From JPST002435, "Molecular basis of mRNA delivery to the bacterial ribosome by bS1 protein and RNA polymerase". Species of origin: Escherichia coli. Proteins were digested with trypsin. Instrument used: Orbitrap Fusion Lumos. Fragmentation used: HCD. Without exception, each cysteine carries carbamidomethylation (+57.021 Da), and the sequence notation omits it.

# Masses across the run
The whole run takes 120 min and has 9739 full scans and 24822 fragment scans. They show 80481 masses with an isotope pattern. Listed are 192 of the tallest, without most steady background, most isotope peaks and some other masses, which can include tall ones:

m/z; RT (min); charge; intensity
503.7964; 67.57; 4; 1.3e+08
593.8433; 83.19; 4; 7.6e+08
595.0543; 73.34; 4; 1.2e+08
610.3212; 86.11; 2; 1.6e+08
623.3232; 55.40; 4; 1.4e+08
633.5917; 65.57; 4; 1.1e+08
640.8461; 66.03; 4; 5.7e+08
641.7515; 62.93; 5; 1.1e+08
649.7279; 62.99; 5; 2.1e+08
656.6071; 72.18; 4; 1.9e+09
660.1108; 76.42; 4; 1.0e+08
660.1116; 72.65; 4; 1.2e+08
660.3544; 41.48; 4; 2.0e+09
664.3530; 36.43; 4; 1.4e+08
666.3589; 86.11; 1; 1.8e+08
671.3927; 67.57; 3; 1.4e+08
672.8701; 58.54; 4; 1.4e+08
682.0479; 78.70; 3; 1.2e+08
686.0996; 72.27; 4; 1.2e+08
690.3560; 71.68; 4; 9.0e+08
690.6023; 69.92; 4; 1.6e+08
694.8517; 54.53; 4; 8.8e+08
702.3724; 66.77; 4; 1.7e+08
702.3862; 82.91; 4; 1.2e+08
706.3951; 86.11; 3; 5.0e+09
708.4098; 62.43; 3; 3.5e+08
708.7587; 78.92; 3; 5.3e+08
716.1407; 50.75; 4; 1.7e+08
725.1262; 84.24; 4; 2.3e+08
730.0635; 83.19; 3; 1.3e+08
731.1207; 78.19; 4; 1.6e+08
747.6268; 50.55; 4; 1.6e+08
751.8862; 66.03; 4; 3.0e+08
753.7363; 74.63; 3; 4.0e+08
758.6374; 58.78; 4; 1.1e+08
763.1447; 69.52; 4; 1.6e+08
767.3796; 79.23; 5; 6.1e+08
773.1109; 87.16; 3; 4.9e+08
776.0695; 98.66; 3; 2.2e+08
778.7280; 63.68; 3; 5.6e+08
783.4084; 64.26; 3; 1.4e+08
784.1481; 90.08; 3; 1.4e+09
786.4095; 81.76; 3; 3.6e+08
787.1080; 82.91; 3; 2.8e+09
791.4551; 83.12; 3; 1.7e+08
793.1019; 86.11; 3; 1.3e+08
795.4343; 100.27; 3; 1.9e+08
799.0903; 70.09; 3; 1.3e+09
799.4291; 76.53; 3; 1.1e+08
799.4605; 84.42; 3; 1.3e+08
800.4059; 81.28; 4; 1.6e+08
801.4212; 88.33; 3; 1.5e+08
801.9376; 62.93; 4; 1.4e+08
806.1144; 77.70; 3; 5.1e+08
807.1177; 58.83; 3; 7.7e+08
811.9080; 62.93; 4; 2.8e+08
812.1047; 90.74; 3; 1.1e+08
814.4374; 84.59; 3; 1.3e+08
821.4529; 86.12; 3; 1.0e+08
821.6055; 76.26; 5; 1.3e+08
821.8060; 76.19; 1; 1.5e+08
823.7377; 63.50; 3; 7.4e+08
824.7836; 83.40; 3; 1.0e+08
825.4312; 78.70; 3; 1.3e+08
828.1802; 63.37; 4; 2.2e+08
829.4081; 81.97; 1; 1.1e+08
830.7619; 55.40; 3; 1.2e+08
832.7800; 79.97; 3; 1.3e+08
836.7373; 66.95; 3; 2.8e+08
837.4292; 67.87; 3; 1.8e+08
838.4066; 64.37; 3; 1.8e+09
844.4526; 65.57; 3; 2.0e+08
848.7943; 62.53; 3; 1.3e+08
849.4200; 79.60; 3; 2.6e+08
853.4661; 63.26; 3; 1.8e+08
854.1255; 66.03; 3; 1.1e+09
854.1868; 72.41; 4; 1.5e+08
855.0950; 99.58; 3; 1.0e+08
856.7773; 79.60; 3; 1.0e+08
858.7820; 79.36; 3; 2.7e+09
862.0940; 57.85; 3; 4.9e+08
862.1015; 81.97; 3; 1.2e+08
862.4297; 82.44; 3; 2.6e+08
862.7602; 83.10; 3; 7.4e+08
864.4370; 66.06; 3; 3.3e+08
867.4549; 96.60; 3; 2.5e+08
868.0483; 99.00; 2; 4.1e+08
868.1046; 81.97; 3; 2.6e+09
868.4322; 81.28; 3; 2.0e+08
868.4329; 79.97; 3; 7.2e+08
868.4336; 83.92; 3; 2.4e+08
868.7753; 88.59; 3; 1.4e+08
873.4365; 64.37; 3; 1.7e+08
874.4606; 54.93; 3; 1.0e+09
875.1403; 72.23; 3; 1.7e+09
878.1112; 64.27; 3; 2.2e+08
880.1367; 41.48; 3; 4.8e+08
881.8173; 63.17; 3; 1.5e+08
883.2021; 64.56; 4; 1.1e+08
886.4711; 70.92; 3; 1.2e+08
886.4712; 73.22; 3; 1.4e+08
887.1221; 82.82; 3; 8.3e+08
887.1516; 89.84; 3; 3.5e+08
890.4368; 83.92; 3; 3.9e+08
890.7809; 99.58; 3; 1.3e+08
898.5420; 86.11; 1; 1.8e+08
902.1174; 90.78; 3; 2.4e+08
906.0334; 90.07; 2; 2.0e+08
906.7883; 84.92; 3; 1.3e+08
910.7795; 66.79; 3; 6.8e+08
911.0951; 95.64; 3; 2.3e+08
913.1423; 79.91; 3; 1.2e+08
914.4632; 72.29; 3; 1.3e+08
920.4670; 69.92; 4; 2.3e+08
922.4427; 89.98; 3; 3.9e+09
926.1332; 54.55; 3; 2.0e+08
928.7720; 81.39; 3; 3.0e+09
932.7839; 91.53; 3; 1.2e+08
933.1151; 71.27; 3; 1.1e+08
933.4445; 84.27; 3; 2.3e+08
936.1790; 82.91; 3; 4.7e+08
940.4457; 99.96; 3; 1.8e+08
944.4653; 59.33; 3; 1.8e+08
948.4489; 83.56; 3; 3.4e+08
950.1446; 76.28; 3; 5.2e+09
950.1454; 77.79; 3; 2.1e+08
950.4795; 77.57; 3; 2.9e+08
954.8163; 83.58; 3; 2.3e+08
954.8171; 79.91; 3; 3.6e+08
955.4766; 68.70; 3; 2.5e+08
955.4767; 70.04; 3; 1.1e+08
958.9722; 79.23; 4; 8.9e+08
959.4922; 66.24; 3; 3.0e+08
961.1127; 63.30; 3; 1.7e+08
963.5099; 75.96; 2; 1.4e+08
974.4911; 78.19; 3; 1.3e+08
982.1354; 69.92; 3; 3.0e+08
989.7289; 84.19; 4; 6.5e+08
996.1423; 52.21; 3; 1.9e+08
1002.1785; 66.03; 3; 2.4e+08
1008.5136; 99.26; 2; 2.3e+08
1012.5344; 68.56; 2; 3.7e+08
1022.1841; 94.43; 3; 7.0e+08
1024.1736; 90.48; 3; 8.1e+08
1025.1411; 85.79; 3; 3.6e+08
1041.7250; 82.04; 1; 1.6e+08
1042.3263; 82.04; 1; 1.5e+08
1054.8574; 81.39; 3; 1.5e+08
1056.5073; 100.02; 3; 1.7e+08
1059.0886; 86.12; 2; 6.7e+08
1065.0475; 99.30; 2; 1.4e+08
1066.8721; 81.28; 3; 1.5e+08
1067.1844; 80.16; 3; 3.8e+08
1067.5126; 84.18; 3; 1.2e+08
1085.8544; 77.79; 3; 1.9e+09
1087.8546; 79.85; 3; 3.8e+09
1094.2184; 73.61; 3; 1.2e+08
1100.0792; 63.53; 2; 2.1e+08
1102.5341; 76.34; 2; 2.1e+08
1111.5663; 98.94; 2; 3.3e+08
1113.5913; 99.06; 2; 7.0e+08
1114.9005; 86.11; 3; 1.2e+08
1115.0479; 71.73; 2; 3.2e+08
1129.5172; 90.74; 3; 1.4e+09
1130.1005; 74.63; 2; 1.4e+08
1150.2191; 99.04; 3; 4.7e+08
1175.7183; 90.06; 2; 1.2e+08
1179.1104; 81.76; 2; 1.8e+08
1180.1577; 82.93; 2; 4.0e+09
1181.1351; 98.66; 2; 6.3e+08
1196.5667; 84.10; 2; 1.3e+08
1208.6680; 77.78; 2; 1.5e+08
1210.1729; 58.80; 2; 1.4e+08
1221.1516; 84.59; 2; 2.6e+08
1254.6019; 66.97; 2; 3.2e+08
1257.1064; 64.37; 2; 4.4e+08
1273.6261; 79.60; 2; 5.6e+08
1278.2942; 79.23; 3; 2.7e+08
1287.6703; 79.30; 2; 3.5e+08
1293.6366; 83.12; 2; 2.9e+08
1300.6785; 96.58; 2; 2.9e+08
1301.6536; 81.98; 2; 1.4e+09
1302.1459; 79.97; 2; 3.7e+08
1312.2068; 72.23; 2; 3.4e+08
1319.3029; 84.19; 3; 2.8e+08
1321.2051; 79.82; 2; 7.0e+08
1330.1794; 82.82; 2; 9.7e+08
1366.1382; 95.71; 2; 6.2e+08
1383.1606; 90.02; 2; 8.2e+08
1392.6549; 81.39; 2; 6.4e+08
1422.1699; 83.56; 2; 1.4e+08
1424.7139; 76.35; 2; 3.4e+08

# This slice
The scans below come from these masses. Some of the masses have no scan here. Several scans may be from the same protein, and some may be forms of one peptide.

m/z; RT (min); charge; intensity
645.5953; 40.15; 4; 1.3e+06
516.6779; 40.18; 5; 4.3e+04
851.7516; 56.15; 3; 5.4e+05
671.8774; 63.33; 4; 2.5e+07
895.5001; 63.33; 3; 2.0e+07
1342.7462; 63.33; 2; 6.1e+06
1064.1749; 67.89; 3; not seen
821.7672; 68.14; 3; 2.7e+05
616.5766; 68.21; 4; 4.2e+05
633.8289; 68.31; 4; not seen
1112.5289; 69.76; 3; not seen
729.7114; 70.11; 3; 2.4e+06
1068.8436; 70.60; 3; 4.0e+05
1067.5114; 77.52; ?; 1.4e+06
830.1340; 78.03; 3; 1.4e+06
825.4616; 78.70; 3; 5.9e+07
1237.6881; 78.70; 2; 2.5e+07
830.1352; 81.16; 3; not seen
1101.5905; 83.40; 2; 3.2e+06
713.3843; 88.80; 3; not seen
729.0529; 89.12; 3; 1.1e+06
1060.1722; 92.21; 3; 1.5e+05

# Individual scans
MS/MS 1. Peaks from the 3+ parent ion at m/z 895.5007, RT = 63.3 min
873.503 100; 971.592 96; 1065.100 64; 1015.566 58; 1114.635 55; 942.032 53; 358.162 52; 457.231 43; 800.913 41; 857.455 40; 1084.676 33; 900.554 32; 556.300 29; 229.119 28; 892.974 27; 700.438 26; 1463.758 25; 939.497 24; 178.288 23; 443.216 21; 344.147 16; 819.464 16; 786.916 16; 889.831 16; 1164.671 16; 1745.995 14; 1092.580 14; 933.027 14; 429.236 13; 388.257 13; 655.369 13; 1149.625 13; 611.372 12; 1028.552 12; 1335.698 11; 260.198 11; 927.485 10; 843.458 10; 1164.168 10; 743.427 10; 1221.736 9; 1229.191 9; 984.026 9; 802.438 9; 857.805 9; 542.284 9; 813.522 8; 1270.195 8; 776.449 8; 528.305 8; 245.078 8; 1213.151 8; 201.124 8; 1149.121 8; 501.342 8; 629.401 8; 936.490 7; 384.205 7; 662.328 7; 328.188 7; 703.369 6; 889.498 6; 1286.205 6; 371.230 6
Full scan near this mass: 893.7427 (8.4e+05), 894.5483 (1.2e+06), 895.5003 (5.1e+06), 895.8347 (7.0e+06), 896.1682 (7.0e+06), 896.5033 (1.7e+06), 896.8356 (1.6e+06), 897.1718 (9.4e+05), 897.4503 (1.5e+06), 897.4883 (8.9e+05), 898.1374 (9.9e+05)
Labelled peaks: 201.12 -> a2; 229.12 -> b2; 245.08 -> int(DE); 260.20 -> y2; 328.19 -> int(EVV); 344.15 -> int(DEV); 358.16 -> b3; 371.23 -> y3-NH3; 384.21 -> int(VFH); 388.26 -> y3; 429.24 -> a4; 443.22 -> int(DEVV); 457.23 -> b4; 501.34 -> y4; 528.31 -> a5; 556.30 -> b5; 611.37 -> y11^2+; 629.40 -> y5; 655.37 -> b6; 662.33 -> int(PLGEQH); 700.44 -> y6; 776.45 -> y21^3+; 800.91 -> b14^2+; 802.44 -> b7; 813.52 -> y7; 819.46 -> y22^3+; 857.46 -> b15^2+; 857.81 -> y23^3+; 873.50 -> y16^2+; 889.50 -> p-H2O^3+; 889.83 -> p-NH3^3+; 892.97 -> b16^2+; 900.55 -> y8; 927.49 -> b17-H2O^2+; 933.03 -> y17-H2O^2+; 936.49 -> b17^2+; 939.50 -> b8; 942.03 -> y17^2+; 971.59 -> y9; 984.03 -> b18-H2O^2+; 1015.57 -> y18^2+; 1028.55 -> b19^2+; 1065.10 -> y19^2+; 1084.68 -> y10; 1092.58 -> b20^2+; 1114.64 -> y20^2+; 1149.12 -> b21^2+; 1149.63 -> b10; 1164.17 -> y21^2+; 1164.67 -> y21^2+ isotope; 1213.15 -> b22^2+; 1221.74 -> y11; 1286.21 -> y23^2+; 1335.70 -> b12; 1463.76 -> b13; 1746.00 -> y16
Candidate peptides: {"IDEVVVFHPLGEQHIASIAQIQLK": "99%"}
Source protein: Chaperone protein ClpB (clpB, P63285)

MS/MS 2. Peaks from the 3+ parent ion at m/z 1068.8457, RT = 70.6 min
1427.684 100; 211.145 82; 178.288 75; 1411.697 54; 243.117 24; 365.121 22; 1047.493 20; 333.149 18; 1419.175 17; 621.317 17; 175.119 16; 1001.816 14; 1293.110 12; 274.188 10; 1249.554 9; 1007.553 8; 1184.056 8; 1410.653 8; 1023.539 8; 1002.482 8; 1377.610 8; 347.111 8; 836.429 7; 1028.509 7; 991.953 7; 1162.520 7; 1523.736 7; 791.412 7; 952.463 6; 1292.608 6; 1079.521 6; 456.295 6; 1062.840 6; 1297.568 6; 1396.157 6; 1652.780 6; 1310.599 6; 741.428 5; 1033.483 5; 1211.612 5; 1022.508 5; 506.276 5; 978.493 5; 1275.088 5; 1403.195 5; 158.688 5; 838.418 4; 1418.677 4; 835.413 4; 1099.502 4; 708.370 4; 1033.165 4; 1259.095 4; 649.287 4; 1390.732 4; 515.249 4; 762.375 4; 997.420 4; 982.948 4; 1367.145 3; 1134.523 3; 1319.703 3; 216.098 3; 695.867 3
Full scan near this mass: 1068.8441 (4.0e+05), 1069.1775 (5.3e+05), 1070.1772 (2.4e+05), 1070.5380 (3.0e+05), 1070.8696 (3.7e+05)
Labelled peaks: 175.12 -> y1; 515.25 -> y8-H2O^2+; 621.32 -> y4; 835.41 -> y6; 978.49 -> b18^2+; 1047.49 -> y8; 1062.84 -> p-H2O^3+; 1079.52 -> b20^2+; 1162.52 -> y9; 1249.55 -> y10; 1275.09 -> y21^2+; 1292.61 -> b24^2+; 1293.11 -> b24^2+ isotope; 1310.60 -> y22^2+; 1367.15 -> y23^2+; 1377.61 -> y11
Candidate peptides: {"ITEAGLAYAHPFPLSCVQSDPDAE(me)PYWR": "40%"}
Source protein: Glucose-1-phosphate adenylyltransferase (glgC, P0A6V3), if the peptide is right

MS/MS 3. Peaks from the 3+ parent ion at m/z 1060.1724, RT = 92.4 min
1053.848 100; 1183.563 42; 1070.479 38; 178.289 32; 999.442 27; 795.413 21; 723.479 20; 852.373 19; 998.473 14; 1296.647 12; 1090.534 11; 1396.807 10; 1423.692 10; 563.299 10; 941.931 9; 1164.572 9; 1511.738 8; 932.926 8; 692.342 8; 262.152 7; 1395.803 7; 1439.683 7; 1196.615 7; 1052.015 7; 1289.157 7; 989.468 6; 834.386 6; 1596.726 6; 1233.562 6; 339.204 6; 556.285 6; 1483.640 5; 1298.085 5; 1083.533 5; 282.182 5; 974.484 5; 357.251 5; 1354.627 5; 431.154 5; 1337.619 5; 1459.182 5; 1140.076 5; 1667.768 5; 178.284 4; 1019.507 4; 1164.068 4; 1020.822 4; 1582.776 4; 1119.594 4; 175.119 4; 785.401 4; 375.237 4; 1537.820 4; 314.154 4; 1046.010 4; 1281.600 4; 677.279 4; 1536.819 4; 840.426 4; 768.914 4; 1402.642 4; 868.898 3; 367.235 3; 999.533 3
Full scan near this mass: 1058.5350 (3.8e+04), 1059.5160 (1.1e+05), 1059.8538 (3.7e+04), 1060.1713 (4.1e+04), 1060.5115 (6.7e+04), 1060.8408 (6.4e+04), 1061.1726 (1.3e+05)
Labelled peaks: 175.12 -> y1; 262.15 -> y2; 375.24 -> y3; 563.30 -> y5; 692.34 -> y6; 834.39 -> b15^2+; 852.37 -> y7; 868.90 -> b16-H2O^2+; 932.93 -> b17-H2O^2+; 941.93 -> b17^2+; 989.47 -> b18-H2O^2+; 998.47 -> b18^2+; 999.44 -> y8; 1046.01 -> b19-H2O^2+; 1070.48 -> y9; 1090.53 -> b20^2+; 1164.07 -> b21^2+; 1164.57 -> b21^2+ isotope; 1183.56 -> y10; 1296.65 -> y11; 1402.64 -> b25^2+; 1459.18 -> b26^2+; 1483.64 -> b13; 1511.74 -> y13; 1582.78 -> y14; 1596.73 -> b14; 1667.77 -> b15
Candidate peptides: {"MREGEGYTTDETLLASQILAFCEGMLSR": "90%"}
Source protein: Nucleoid occlusion factor SlmA (slmA, Q8X580)

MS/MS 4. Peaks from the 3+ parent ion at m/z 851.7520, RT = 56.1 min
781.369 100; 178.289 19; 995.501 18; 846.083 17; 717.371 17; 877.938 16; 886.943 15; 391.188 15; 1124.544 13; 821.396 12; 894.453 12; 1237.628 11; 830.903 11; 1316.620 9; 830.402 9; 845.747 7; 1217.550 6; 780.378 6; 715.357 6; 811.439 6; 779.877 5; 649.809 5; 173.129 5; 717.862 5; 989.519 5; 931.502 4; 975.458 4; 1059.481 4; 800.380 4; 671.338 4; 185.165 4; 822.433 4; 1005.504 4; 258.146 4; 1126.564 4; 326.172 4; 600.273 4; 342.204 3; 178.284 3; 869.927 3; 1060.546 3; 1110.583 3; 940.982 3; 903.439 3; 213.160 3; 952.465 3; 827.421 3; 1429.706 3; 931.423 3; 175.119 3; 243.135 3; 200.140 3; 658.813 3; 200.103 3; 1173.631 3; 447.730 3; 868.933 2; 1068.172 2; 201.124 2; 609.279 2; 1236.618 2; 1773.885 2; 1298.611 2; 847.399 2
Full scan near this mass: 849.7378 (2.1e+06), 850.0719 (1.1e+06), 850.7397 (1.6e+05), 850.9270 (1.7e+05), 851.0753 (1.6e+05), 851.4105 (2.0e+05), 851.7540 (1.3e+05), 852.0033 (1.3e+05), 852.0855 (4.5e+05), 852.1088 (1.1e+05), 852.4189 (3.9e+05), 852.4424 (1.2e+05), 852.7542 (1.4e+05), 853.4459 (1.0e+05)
Labelled peaks: 173.13 -> int(TV-CO); 175.12 -> y1; 185.17 -> int(VL-CO); 200.14 -> b2; 201.12 -> int(TV); 213.16 -> int(VL); 243.14 -> int(IE); 258.15 -> int(KE); 342.20 -> int(VLE); 391.19 -> y6^2+; 447.73 -> y7^2+; 600.27 -> b11-H2O^2+; 609.28 -> b11^2+; 649.81 -> b12-H2O^2+; 658.81 -> b12^2+; 671.34 -> b6; 715.36 -> b13^2+; 717.37 -> y6-CH4SO; 779.88 -> b14^2+; 780.38 -> b14^2+ isotope; 781.37 -> y6; 800.38 -> b7; 821.40 -> b15-H2O^2+; 830.40 -> b15^2+; 830.90 -> b15^2+ isotope; 845.75 -> p-H2O^3+; 846.08 -> p-NH3^3+; 877.94 -> b16-H2O^2+; 886.94 -> b16^2+; 894.45 -> y7; 931.42 -> b8; 931.50 -> y8-CH4SO; 995.50 -> y8; 1059.48 -> b9; 1060.55 -> y9-CH4SO; 1124.54 -> y9; 1173.63 -> y10-CH4SO; 1217.55 -> b11; 1237.63 -> y10; 1298.61 -> b12-H2O; 1316.62 -> b12; 1429.71 -> b13
Candidate peptides: {"AKEDNIEMQGTVLETLPNTM(ox)FR": "99%"}
Source protein: Translation initiation factor IF-1 (infA, P69224)

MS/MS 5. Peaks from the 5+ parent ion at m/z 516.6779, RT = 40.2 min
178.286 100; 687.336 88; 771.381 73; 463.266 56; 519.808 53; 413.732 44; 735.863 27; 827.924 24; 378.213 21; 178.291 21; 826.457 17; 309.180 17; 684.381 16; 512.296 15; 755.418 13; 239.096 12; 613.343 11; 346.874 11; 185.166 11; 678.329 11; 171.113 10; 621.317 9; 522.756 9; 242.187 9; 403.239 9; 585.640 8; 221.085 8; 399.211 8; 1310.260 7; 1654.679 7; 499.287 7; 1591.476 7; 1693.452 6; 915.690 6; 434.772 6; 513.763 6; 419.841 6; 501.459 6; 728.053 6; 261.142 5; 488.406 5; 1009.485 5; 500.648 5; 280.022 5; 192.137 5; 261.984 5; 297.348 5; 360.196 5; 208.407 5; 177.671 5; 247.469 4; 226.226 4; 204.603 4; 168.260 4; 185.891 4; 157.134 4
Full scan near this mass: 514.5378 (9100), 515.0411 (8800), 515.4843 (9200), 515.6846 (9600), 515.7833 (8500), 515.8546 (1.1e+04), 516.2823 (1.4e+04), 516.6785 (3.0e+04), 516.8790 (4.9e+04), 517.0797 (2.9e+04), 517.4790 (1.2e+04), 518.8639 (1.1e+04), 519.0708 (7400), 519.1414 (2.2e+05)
Labelled peaks: 171.11 -> int(VA); 309.18 -> y9^3+; 346.87 -> y10^3+; 378.21 -> y7^2+; 399.21 -> y3; 413.73 -> y8^2+; 463.27 -> y9^2+; 512.30 -> y4; 519.81 -> y10^2+; 522.76 -> b8^2+; 613.34 -> y5; 678.33 -> b11-H2O^2+; 684.38 -> y6; 687.34 -> b11^2+; 735.86 -> b12^2+; 755.42 -> y7; 771.38 -> b13^2+; 826.46 -> y8; 827.92 -> b14^2+
Candidate peptides: {"YELHHHVQITDPAIVAAATLSHR": "99%"}
Source protein: Chaperone protein ClpB (clpB, P63285)

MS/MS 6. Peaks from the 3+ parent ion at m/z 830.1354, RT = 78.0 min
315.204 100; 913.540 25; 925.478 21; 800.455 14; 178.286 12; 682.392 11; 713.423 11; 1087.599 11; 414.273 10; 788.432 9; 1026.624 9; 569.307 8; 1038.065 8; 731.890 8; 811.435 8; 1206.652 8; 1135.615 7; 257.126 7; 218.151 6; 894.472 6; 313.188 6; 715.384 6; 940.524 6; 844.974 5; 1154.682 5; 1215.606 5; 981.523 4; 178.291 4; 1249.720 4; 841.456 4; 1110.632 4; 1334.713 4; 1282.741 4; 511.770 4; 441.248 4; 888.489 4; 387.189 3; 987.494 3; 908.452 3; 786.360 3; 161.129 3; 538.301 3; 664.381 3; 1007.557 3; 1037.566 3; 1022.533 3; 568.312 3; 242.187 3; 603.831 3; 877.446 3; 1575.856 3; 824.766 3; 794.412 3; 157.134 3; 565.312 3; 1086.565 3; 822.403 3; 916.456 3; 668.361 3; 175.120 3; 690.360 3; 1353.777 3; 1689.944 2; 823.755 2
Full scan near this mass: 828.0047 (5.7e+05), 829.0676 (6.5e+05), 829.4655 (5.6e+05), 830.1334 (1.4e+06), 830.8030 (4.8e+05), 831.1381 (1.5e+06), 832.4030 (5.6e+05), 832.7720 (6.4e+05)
Labelled peaks: none made
Candidate peptides: not identified

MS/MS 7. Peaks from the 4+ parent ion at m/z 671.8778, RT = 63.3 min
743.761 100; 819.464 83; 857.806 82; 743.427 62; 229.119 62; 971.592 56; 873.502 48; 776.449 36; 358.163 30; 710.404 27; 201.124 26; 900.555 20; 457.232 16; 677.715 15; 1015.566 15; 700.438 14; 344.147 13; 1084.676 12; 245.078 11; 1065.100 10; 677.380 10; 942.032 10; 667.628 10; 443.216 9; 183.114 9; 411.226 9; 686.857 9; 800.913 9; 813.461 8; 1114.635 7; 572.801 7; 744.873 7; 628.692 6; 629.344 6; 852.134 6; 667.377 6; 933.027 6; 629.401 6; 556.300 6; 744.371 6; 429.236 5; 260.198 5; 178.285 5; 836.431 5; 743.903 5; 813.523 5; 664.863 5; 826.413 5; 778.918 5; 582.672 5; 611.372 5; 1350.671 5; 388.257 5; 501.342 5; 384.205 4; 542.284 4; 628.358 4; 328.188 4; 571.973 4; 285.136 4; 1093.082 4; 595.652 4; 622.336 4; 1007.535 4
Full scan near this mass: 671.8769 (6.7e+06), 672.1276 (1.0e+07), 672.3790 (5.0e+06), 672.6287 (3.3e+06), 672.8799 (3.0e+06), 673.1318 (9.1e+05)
Same neutral mass as scan 1, in a different charge state and at about the same time. The peaks in common include that scan's y16^2+, y17^2+, y18^2+, y19^2+, y20^2+, y21^3+, y22^3+ and y23^3+.
Labelled peaks: 201.12 -> a2; 229.12 -> b2; 245.08 -> int(DE); 260.20 -> y2; 285.14 -> int(FH); 328.19 -> int(EVV); 344.15 -> int(DEV); 358.16 -> b3; 384.21 -> int(VFH); 388.26 -> y3; 429.24 -> a4; 443.22 -> int(DEVV); 457.23 -> b4; 501.34 -> y4; 556.30 -> b5; 571.97 -> b15^3+; 582.67 -> y16^3+; 595.65 -> b16^3+; 611.37 -> y11^2+; 628.36 -> y17^3+; 628.69 -> y17^3+ isotope; 629.40 -> y5; 667.38 -> p-H2O^4+; 667.63 -> p-NH3^4+; 677.38 -> y18^3+; 677.72 -> y18^3+ isotope; 700.44 -> y6; 710.40 -> y19^3+; 743.43 -> y20^3+; 743.76 -> y20^3+ isotope; 776.45 -> y21^3+; 800.91 -> b14^2+; 813.52 -> y7; 819.46 -> y22^3+; 857.81 -> y23^3+; 873.50 -> y16^2+; 900.56 -> y8; 933.03 -> y17-H2O^2+; 942.03 -> y17^2+; 971.59 -> y9; 1015.57 -> y18^2+; 1065.10 -> y19^2+; 1084.68 -> y10; 1114.64 -> y20^2+
Candidate peptides: {"IDEVVVFHPLGEQHIASIAQIQLK": "99%"}
Source protein: Chaperone protein ClpB (clpB, P63285)

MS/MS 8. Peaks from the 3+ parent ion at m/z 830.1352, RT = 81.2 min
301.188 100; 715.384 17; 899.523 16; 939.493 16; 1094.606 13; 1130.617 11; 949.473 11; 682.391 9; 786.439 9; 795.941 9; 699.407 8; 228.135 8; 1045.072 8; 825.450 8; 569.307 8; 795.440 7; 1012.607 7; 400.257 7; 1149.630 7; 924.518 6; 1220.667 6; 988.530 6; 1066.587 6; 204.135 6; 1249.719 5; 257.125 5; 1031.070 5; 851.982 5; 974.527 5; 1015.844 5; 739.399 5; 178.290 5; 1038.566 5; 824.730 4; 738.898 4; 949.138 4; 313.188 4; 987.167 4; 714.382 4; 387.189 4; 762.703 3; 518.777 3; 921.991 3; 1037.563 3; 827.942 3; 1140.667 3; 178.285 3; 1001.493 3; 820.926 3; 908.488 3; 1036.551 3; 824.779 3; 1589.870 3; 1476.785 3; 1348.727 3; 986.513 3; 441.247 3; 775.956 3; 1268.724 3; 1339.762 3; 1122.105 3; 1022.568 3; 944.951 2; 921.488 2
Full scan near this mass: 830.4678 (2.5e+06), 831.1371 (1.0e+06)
Labelled peaks: 204.14 -> y2; 257.13 -> int(QQ); 301.19 -> y3; 313.19 -> b3; 387.19 -> int(LSGE); 400.26 -> y4; 441.25 -> b4; 569.31 -> b5; 682.39 -> b6; 699.41 -> y7; 786.44 -> y8; 825.45 -> b7; 899.52 -> y9; 921.49 -> b8-H2O; 939.49 -> b8; 1012.61 -> y10; 1036.55 -> b9; 1037.56 -> b9 isotope; 1140.67 -> y11; 1149.63 -> b10; 1220.67 -> b11; 1268.72 -> y12; 1339.76 -> y13; 1348.73 -> b12; 1476.79 -> b13; 1589.87 -> b14
Candidate peptides: {"AIQQQIE(me)NPLAQQILSGELVPGK": "90%"}
Source protein: Chaperone protein ClpB (clpB, P63285)

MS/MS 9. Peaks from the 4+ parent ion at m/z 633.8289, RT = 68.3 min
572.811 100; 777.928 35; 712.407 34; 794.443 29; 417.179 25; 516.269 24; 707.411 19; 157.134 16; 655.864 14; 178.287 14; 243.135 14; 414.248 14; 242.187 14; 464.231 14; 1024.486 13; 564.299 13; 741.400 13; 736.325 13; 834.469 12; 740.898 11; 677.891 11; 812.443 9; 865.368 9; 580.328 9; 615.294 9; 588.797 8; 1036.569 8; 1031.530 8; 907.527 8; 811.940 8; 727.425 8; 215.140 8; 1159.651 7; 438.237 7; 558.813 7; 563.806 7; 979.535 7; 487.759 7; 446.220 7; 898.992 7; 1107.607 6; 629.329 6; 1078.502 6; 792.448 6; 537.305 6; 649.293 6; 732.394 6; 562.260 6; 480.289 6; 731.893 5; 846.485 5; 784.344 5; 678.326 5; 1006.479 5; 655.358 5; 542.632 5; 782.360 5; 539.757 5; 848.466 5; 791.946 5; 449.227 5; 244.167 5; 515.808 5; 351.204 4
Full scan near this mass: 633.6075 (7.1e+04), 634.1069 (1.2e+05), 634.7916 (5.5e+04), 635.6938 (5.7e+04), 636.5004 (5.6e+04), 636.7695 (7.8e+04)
Labelled peaks: 562.26 -> y5; 563.81 -> b9^2+; 629.33 -> p-H2O^4+; 649.29 -> y6; 655.86 -> b11^2+; 712.41 -> b12^2+; 736.33 -> y7; 777.93 -> b13^2+; 834.47 -> b14^2+; 865.37 -> y8; 898.99 -> b15^2+
Candidate peptides: {"NRREEILQSLALMLESSDGSQR": "90%"}
Source protein: Nucleoid occlusion factor SlmA (slmA, Q8X580)

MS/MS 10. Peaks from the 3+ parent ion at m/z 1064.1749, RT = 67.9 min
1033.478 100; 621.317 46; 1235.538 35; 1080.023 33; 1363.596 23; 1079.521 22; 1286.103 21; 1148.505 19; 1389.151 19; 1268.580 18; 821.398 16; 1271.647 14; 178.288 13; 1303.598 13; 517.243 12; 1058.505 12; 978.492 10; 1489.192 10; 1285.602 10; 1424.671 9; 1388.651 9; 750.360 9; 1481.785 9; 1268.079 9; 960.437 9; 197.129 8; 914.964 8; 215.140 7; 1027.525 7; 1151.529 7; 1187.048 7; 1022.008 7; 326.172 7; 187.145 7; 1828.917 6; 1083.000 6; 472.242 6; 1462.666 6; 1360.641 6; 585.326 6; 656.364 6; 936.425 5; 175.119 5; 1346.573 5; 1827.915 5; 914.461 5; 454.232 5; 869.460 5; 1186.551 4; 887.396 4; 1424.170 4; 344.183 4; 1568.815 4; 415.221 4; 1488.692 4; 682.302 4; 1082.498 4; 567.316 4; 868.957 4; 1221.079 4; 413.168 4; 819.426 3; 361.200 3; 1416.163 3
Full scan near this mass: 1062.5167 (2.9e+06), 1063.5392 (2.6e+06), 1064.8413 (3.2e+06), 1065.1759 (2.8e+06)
Labelled peaks: 175.12 -> y1; 187.15 -> a2; 197.13 -> b2-H2O; 215.14 -> b2; 326.17 -> b3-H2O; 344.18 -> b3; 361.20 -> y2; 413.17 -> int(PDAE); 415.22 -> b4; 454.23 -> b5-H2O; 472.24 -> b5; 517.24 -> y8^2+; 567.32 -> b6-H2O; 585.33 -> b6; 621.32 -> y4; 656.36 -> b7; 682.30 -> y11^2+; 750.36 -> y5; 819.43 -> b8; 821.40 -> y6; 914.46 -> b17^2+; 914.96 -> b17^2+ isotope; 936.43 -> y7; 960.44 -> y16^2+; 978.49 -> b18^2+; 1022.01 -> b19^2+; 1027.53 -> b10; 1033.48 -> y8; 1058.51 -> p-NH3^3+; 1079.52 -> b20^2+; 1080.02 -> b20^2+ isotope; 1082.50 -> y18^2+; 1083.00 -> y18^2+ isotope; 1148.51 -> y9; 1186.55 -> y20^2+; 1187.05 -> y20^2+ isotope; 1221.08 -> b23^2+; 1235.54 -> y10; 1268.08 -> y21^2+; 1268.58 -> y21^2+ isotope; 1271.65 -> b12; 1285.60 -> b24^2+; 1286.10 -> b24^2+ isotope; 1303.60 -> y22^2+; 1346.57 -> y11-NH3; 1363.60 -> y11; 1388.65 -> y24^2+; 1389.15 -> y24^2+ isotope; 1424.17 -> y25^2+; 1424.67 -> y25^2+ isotope; 1462.67 -> y12; 1481.79 -> b14; 1488.69 -> y26^2+; 1489.19 -> y26^2+ isotope; 1568.82 -> b15; 1827.92 -> b17; 1828.92 -> b17 isotope
Candidate peptides: {"ITEAGLAYAHPFPLSCVQSDPDAEPYWR": "99%"}
Source protein: Glucose-1-phosphate adenylyltransferase (glgC, P0A6V3)

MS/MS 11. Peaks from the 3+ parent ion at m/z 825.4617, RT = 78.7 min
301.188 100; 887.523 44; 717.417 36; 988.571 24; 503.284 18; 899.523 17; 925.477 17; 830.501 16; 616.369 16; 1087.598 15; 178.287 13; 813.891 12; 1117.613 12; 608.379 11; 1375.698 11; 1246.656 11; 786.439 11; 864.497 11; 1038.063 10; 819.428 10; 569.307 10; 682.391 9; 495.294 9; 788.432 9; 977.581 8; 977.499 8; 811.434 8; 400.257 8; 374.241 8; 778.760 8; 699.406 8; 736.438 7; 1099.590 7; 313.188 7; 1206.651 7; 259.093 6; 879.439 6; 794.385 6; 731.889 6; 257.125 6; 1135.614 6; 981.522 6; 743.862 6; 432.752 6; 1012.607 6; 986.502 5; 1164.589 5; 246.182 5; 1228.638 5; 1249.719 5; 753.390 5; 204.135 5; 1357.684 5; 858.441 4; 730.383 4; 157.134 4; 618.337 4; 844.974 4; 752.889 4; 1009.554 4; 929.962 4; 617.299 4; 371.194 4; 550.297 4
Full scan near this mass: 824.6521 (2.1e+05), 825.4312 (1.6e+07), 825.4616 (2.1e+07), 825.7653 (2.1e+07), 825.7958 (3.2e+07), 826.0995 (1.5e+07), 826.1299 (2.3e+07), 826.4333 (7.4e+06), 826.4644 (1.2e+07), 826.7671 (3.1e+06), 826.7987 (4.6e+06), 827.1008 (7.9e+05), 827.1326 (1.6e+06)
Compared with scan 8, this peptide measures about 14.02 Da lighter. The peaks in common include that scan's b6, y2, y3, y4, y7, y8, y9 and y10. Shifted by that mass: scan 8's b7 to 811.43, b8 to 925.48, b10 to 1135.61, b11 to 1206.65.
Labelled peaks: 157.13 -> a2; 204.14 -> y2; 301.19 -> y3; 313.19 -> b3; 371.19 -> int(QIE); 400.26 -> y4; 569.31 -> b5; 682.39 -> b6; 699.41 -> y7; 786.44 -> y8; 811.43 -> b7; 899.52 -> y9; 925.48 -> b8; 1012.61 -> y10; 1117.61 -> b10-H2O; 1135.61 -> b10; 1206.65 -> b11
Candidate peptides: {"AIQQQIENPLAQQILSGELVPGK": "99%"}
Source protein: Chaperone protein ClpB (clpB, P63285)

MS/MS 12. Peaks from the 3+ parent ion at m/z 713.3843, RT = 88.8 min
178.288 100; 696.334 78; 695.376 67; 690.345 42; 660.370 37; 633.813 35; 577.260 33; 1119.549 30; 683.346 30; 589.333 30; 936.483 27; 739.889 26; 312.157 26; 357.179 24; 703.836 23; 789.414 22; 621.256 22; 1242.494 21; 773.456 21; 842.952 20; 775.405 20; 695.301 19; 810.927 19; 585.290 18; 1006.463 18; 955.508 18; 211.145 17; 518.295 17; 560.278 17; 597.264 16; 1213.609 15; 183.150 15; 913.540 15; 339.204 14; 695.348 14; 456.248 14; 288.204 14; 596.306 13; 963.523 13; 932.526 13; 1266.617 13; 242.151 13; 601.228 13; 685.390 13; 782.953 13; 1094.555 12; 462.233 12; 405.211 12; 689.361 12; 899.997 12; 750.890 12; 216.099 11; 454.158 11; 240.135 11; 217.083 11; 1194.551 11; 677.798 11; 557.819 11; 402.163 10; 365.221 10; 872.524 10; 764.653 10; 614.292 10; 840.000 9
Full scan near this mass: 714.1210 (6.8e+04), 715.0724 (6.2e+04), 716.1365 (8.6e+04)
Labelled peaks: 405.21 -> y3; 518.30 -> y4; 560.28 -> b10^2+; 589.33 -> y5; 633.81 -> b11^2+; 660.37 -> y6; 683.35 -> b12^2+; 739.89 -> b13^2+; 773.46 -> y7; 775.41 -> b14^2+; 810.93 -> b15^2+; 872.52 -> y8; 1006.46 -> b9; 1119.55 -> b10; 1266.62 -> b11
Candidate peptides: {"RGDNFISSELFVLAALE(me)SR": "35%"}
Source protein: Chaperone protein ClpB (clpB, P63285), if the peptide is right

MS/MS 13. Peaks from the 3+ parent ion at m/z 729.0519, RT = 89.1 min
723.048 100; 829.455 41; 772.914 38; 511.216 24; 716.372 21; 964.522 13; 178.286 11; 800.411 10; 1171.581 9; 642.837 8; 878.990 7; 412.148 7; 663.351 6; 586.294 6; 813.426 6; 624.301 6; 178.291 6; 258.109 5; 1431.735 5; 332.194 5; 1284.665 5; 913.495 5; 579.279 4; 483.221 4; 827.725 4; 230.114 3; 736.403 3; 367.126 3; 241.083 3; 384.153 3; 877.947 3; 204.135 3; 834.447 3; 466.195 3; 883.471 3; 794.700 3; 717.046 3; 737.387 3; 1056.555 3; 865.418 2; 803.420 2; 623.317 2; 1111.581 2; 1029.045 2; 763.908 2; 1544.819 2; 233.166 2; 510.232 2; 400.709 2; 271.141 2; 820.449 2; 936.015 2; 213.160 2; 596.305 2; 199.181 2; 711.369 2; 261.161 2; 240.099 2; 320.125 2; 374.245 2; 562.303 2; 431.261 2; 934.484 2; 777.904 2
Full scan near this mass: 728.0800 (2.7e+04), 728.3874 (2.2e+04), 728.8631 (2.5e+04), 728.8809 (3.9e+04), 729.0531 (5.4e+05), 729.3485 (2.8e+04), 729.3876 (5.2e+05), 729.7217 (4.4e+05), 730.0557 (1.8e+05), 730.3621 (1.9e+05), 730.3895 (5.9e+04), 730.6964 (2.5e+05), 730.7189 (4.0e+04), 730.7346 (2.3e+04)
Labelled peaks: 204.14 -> y2; 213.16 -> int(VI); 230.11 -> a2; 233.17 -> int(LF-CO); 240.10 -> b2-H2O; 241.08 -> b2-NH3; 258.11 -> b2; 261.16 -> int(LF); 271.14 -> int(GNV); 332.19 -> y4; 374.25 -> int(ILF); 400.71 -> y8^2+; 412.15 -> b4-NH3; 431.26 -> y5; 510.23 -> b5-H2O; 511.22 -> b5-NH3; 562.30 -> y6; 586.29 -> y11^2+; 623.32 -> b6-H2O; 624.30 -> b6-NH3; 642.84 -> y12^2+; 663.35 -> y7; 716.37 -> y13^2+; 723.05 -> p-H2O^3+; 736.40 -> b7-H2O; 737.39 -> b7-NH3; 763.91 -> y14-H2O^2+; 772.91 -> y14^2+; 800.41 -> y8; 803.42 -> b14-H2O^2+; 820.45 -> y15-H2O^2+; 829.46 -> y15^2+; 877.95 -> b15^2+; 878.99 -> y16^2+; 883.47 -> b8-H2O; 913.50 -> y9; 936.02 -> y17^2+; 964.52 -> y18^2+; 1029.05 -> y19^2+; 1056.56 -> y10; 1111.58 -> b10-H2O; 1171.58 -> y11; 1284.67 -> y12; 1431.74 -> y13; 1544.82 -> y14
Candidate peptides: {"QEGNVILFIDE(me)LHTMVGAGK": "90%"}
Source protein: Chaperone protein ClpB (clpB, P63285)

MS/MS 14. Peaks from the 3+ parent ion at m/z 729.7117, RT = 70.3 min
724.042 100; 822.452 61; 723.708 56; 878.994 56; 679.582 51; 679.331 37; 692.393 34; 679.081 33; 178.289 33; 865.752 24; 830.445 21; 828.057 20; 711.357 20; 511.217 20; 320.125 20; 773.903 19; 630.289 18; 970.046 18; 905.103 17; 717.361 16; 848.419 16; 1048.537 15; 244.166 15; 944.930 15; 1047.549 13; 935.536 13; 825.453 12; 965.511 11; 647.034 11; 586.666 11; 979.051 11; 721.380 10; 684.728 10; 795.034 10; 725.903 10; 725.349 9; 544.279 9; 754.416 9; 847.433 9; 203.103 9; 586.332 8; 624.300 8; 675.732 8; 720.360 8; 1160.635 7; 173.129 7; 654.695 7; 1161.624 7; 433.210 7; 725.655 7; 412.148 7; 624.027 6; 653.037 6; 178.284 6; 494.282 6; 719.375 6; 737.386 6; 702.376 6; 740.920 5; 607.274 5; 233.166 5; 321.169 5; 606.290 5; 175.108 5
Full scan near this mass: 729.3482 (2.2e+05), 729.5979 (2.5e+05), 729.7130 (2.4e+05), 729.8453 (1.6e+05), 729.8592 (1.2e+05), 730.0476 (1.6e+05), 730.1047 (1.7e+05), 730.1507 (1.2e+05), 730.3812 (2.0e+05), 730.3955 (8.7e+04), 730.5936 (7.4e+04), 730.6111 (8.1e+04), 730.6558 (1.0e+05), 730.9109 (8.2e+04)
Compared with scan 13, this peptide measures about 1.98 Da heavier. Moved by the same mass, divided by the ion's charge: scan 13's y13^2+ to 717.36, y14^2+ to 773.90, y15^2+ to 830.45, y18^2+ to 965.51.
Labelled peaks: 412.15 -> b4-NH3; 511.22 -> b5-NH3; 624.30 -> b6-NH3; 717.36 -> y13^2+; 723.71 -> p-H2O^3+; 724.04 -> p-NH3^3+; 737.39 -> b7-NH3; 754.42 -> b7; 773.90 -> y14^2+; 830.45 -> y15^2+; 965.51 -> y18^2+
Candidate peptides: {"QEGNVILFIDELHTM(ox)VGAGK": "90%"}
Source protein: Chaperone protein ClpB (clpB, P63285)

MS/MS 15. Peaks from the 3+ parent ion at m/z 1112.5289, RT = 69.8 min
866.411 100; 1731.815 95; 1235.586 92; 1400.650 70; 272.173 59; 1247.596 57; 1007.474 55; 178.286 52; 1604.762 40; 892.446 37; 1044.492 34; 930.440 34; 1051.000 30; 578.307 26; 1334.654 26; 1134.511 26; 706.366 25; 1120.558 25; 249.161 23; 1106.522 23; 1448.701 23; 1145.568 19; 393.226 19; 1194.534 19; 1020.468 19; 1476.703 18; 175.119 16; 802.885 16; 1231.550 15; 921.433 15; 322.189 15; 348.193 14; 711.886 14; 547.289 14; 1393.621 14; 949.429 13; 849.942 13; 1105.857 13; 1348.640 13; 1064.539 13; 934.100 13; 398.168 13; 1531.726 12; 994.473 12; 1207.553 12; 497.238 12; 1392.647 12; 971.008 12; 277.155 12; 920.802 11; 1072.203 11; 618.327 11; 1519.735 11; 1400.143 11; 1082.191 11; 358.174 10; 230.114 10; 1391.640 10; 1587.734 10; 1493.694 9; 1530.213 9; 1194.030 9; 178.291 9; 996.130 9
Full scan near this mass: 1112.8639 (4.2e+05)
Labelled peaks: 175.12 -> y1; 230.11 -> int(TQ); 249.16 -> a2; 277.16 -> b2; 322.19 -> y2; 358.17 -> int(TQQ); 393.23 -> y3; 398.17 -> int(PDAN); 497.24 -> int(PDANV); 547.29 -> b6; 578.31 -> y5; 618.33 -> b7; 706.37 -> y6; 866.41 -> y15^2+; 892.45 -> y7; 921.43 -> y16-H2O^2+; 930.44 -> y16^2+; 949.43 -> b10; 994.47 -> y17^2+; 1007.47 -> y8; 1020.47 -> b11; 1106.52 -> p-H2O^3+; 1120.56 -> y9; 1134.51 -> b12; 1235.59 -> y10; 1247.60 -> b13; 1334.65 -> y11; 1348.64 -> b14; 1448.70 -> y12; 1476.70 -> b15; 1519.74 -> y13; 1530.21 -> y29^2+; 1587.73 -> b16-NH3; 1604.76 -> b16; 1731.82 -> y15
Candidate peptides: {"IYGAAAADDTANITQQPDANVDIDWQGQAFR": "98%"}
Source protein: Uncharacterized protein YcbX (ycbX, P75863)

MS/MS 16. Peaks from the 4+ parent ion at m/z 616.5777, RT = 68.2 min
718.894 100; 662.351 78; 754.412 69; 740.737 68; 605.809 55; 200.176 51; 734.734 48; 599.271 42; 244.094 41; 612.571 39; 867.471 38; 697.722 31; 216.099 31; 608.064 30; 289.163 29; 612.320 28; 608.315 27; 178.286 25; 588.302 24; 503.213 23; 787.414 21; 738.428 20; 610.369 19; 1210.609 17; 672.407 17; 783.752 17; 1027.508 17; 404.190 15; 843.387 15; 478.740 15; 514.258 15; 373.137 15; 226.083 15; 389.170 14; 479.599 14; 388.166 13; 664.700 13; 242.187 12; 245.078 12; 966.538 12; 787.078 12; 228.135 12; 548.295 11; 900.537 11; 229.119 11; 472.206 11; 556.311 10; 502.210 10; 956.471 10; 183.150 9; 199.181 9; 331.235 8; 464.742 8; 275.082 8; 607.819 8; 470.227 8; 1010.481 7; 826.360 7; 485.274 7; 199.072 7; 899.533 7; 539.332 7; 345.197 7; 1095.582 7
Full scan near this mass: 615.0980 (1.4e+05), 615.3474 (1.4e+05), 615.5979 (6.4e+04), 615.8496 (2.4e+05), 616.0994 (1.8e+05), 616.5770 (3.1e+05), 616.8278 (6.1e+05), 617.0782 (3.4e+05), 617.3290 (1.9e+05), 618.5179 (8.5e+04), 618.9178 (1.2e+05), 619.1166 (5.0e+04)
Labelled peaks: 216.10 -> a2; 226.08 -> b2-H2O; 228.14 -> int(NL); 229.12 -> int(EV); 242.19 -> y2-H2O; 244.09 -> b2; 245.08 -> int(DE); 331.24 -> y3; 373.14 -> b3; 470.23 -> b8-NH3^2+; 472.21 -> b4; 478.74 -> b8^2+; 479.60 -> y13^3+; 485.27 -> int(KENL); 514.26 -> b9^2+; 539.33 -> y5; 548.30 -> y10^2+; 605.81 -> y11^2+; 610.37 -> y6; 612.32 -> p-NH3^4+; 612.57 -> p-NH3^4+ isotope; 662.35 -> y12^2+; 664.70 -> y18^3+; 697.72 -> y19^3+; 718.89 -> y13^2+; 738.43 -> y7; 740.74 -> y20^3+; 754.41 -> y14^2+; 783.75 -> y21^3+; 826.36 -> b7-NH3; 843.39 -> b7; 867.47 -> y8; 956.47 -> b8; 966.54 -> y9; 1010.48 -> b9-NH3; 1027.51 -> b9; 1095.58 -> y10; 1210.61 -> y11
Candidate peptides: {"NEEVKENLALLDEVEQAAHALK": "99%"}
Source protein: UPF0231 protein YacL (yacL, P0A8E6)

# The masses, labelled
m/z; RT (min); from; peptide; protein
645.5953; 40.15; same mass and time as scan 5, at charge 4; YELHHHVQITDPAIVAAATLSHR; clpB
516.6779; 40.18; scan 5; YELHHHVQITDPAIVAAATLSHR; clpB
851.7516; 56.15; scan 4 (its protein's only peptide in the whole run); AKEDNIEMQGTVLETLPNTM(ox)FR; infA (rests on one peptide)
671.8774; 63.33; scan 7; IDEVVVFHPLGEQHIASIAQIQLK; clpB
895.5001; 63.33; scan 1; IDEVVVFHPLGEQHIASIAQIQLK; clpB
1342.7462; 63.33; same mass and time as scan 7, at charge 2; IDEVVVFHPLGEQHIASIAQIQLK; clpB
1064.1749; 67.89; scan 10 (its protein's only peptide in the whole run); ITEAGLAYAHPFPLSCVQSDPDAEPYWR; glgC (rests on one peptide)
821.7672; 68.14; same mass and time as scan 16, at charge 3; NEEVKENLALLDEVEQAAHALK; yacL
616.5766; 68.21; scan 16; NEEVKENLALLDEVEQAAHALK; yacL
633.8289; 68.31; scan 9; NRREEILQSLALMLESSDGSQR; slmA
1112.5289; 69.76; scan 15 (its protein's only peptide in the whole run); IYGAAAADDTANITQQPDANVDIDWQGQAFR; ycbX (rests on one peptide)
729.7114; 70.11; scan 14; QEGNVILFIDELHTM(ox)VGAGK; clpB
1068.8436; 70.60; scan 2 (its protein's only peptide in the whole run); ITEAGLAYAHPFPLSCVQSDPDAE(me)PYWR (only a guess); glgC, if the peptide is right (rests on one peptide)
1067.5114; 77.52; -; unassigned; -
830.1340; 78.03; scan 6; unassigned; -
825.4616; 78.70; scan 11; AIQQQIENPLAQQILSGELVPGK; clpB
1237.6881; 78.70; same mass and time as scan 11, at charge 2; AIQQQIENPLAQQILSGELVPGK; clpB
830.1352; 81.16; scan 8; AIQQQIE(me)NPLAQQILSGELVPGK; clpB
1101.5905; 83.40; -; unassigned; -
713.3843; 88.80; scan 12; RGDNFISSELFVLAALE(me)SR (only a guess); clpB, if the peptide is right
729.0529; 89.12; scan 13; QEGNVILFIDE(me)LHTMVGAGK; clpB
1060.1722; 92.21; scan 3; MREGEGYTTDETLLASQILAFCEGMLSR; slmA

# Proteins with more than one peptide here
- Scans 1, 5, 7, 8, 11, 13 and 14: 4 peptides of Chaperone protein ClpB (clpB, P63285). These scans cover residues 269-288, 357-379, 757-780 and 820-842 of its 857 residues. Scan 12 may belong here too.
- Scans 3 and 9: 2 peptides of Nucleoid occlusion factor SlmA (slmA, Q8X580). These scans cover residues 10-31 and 145-172 of its 198 residues.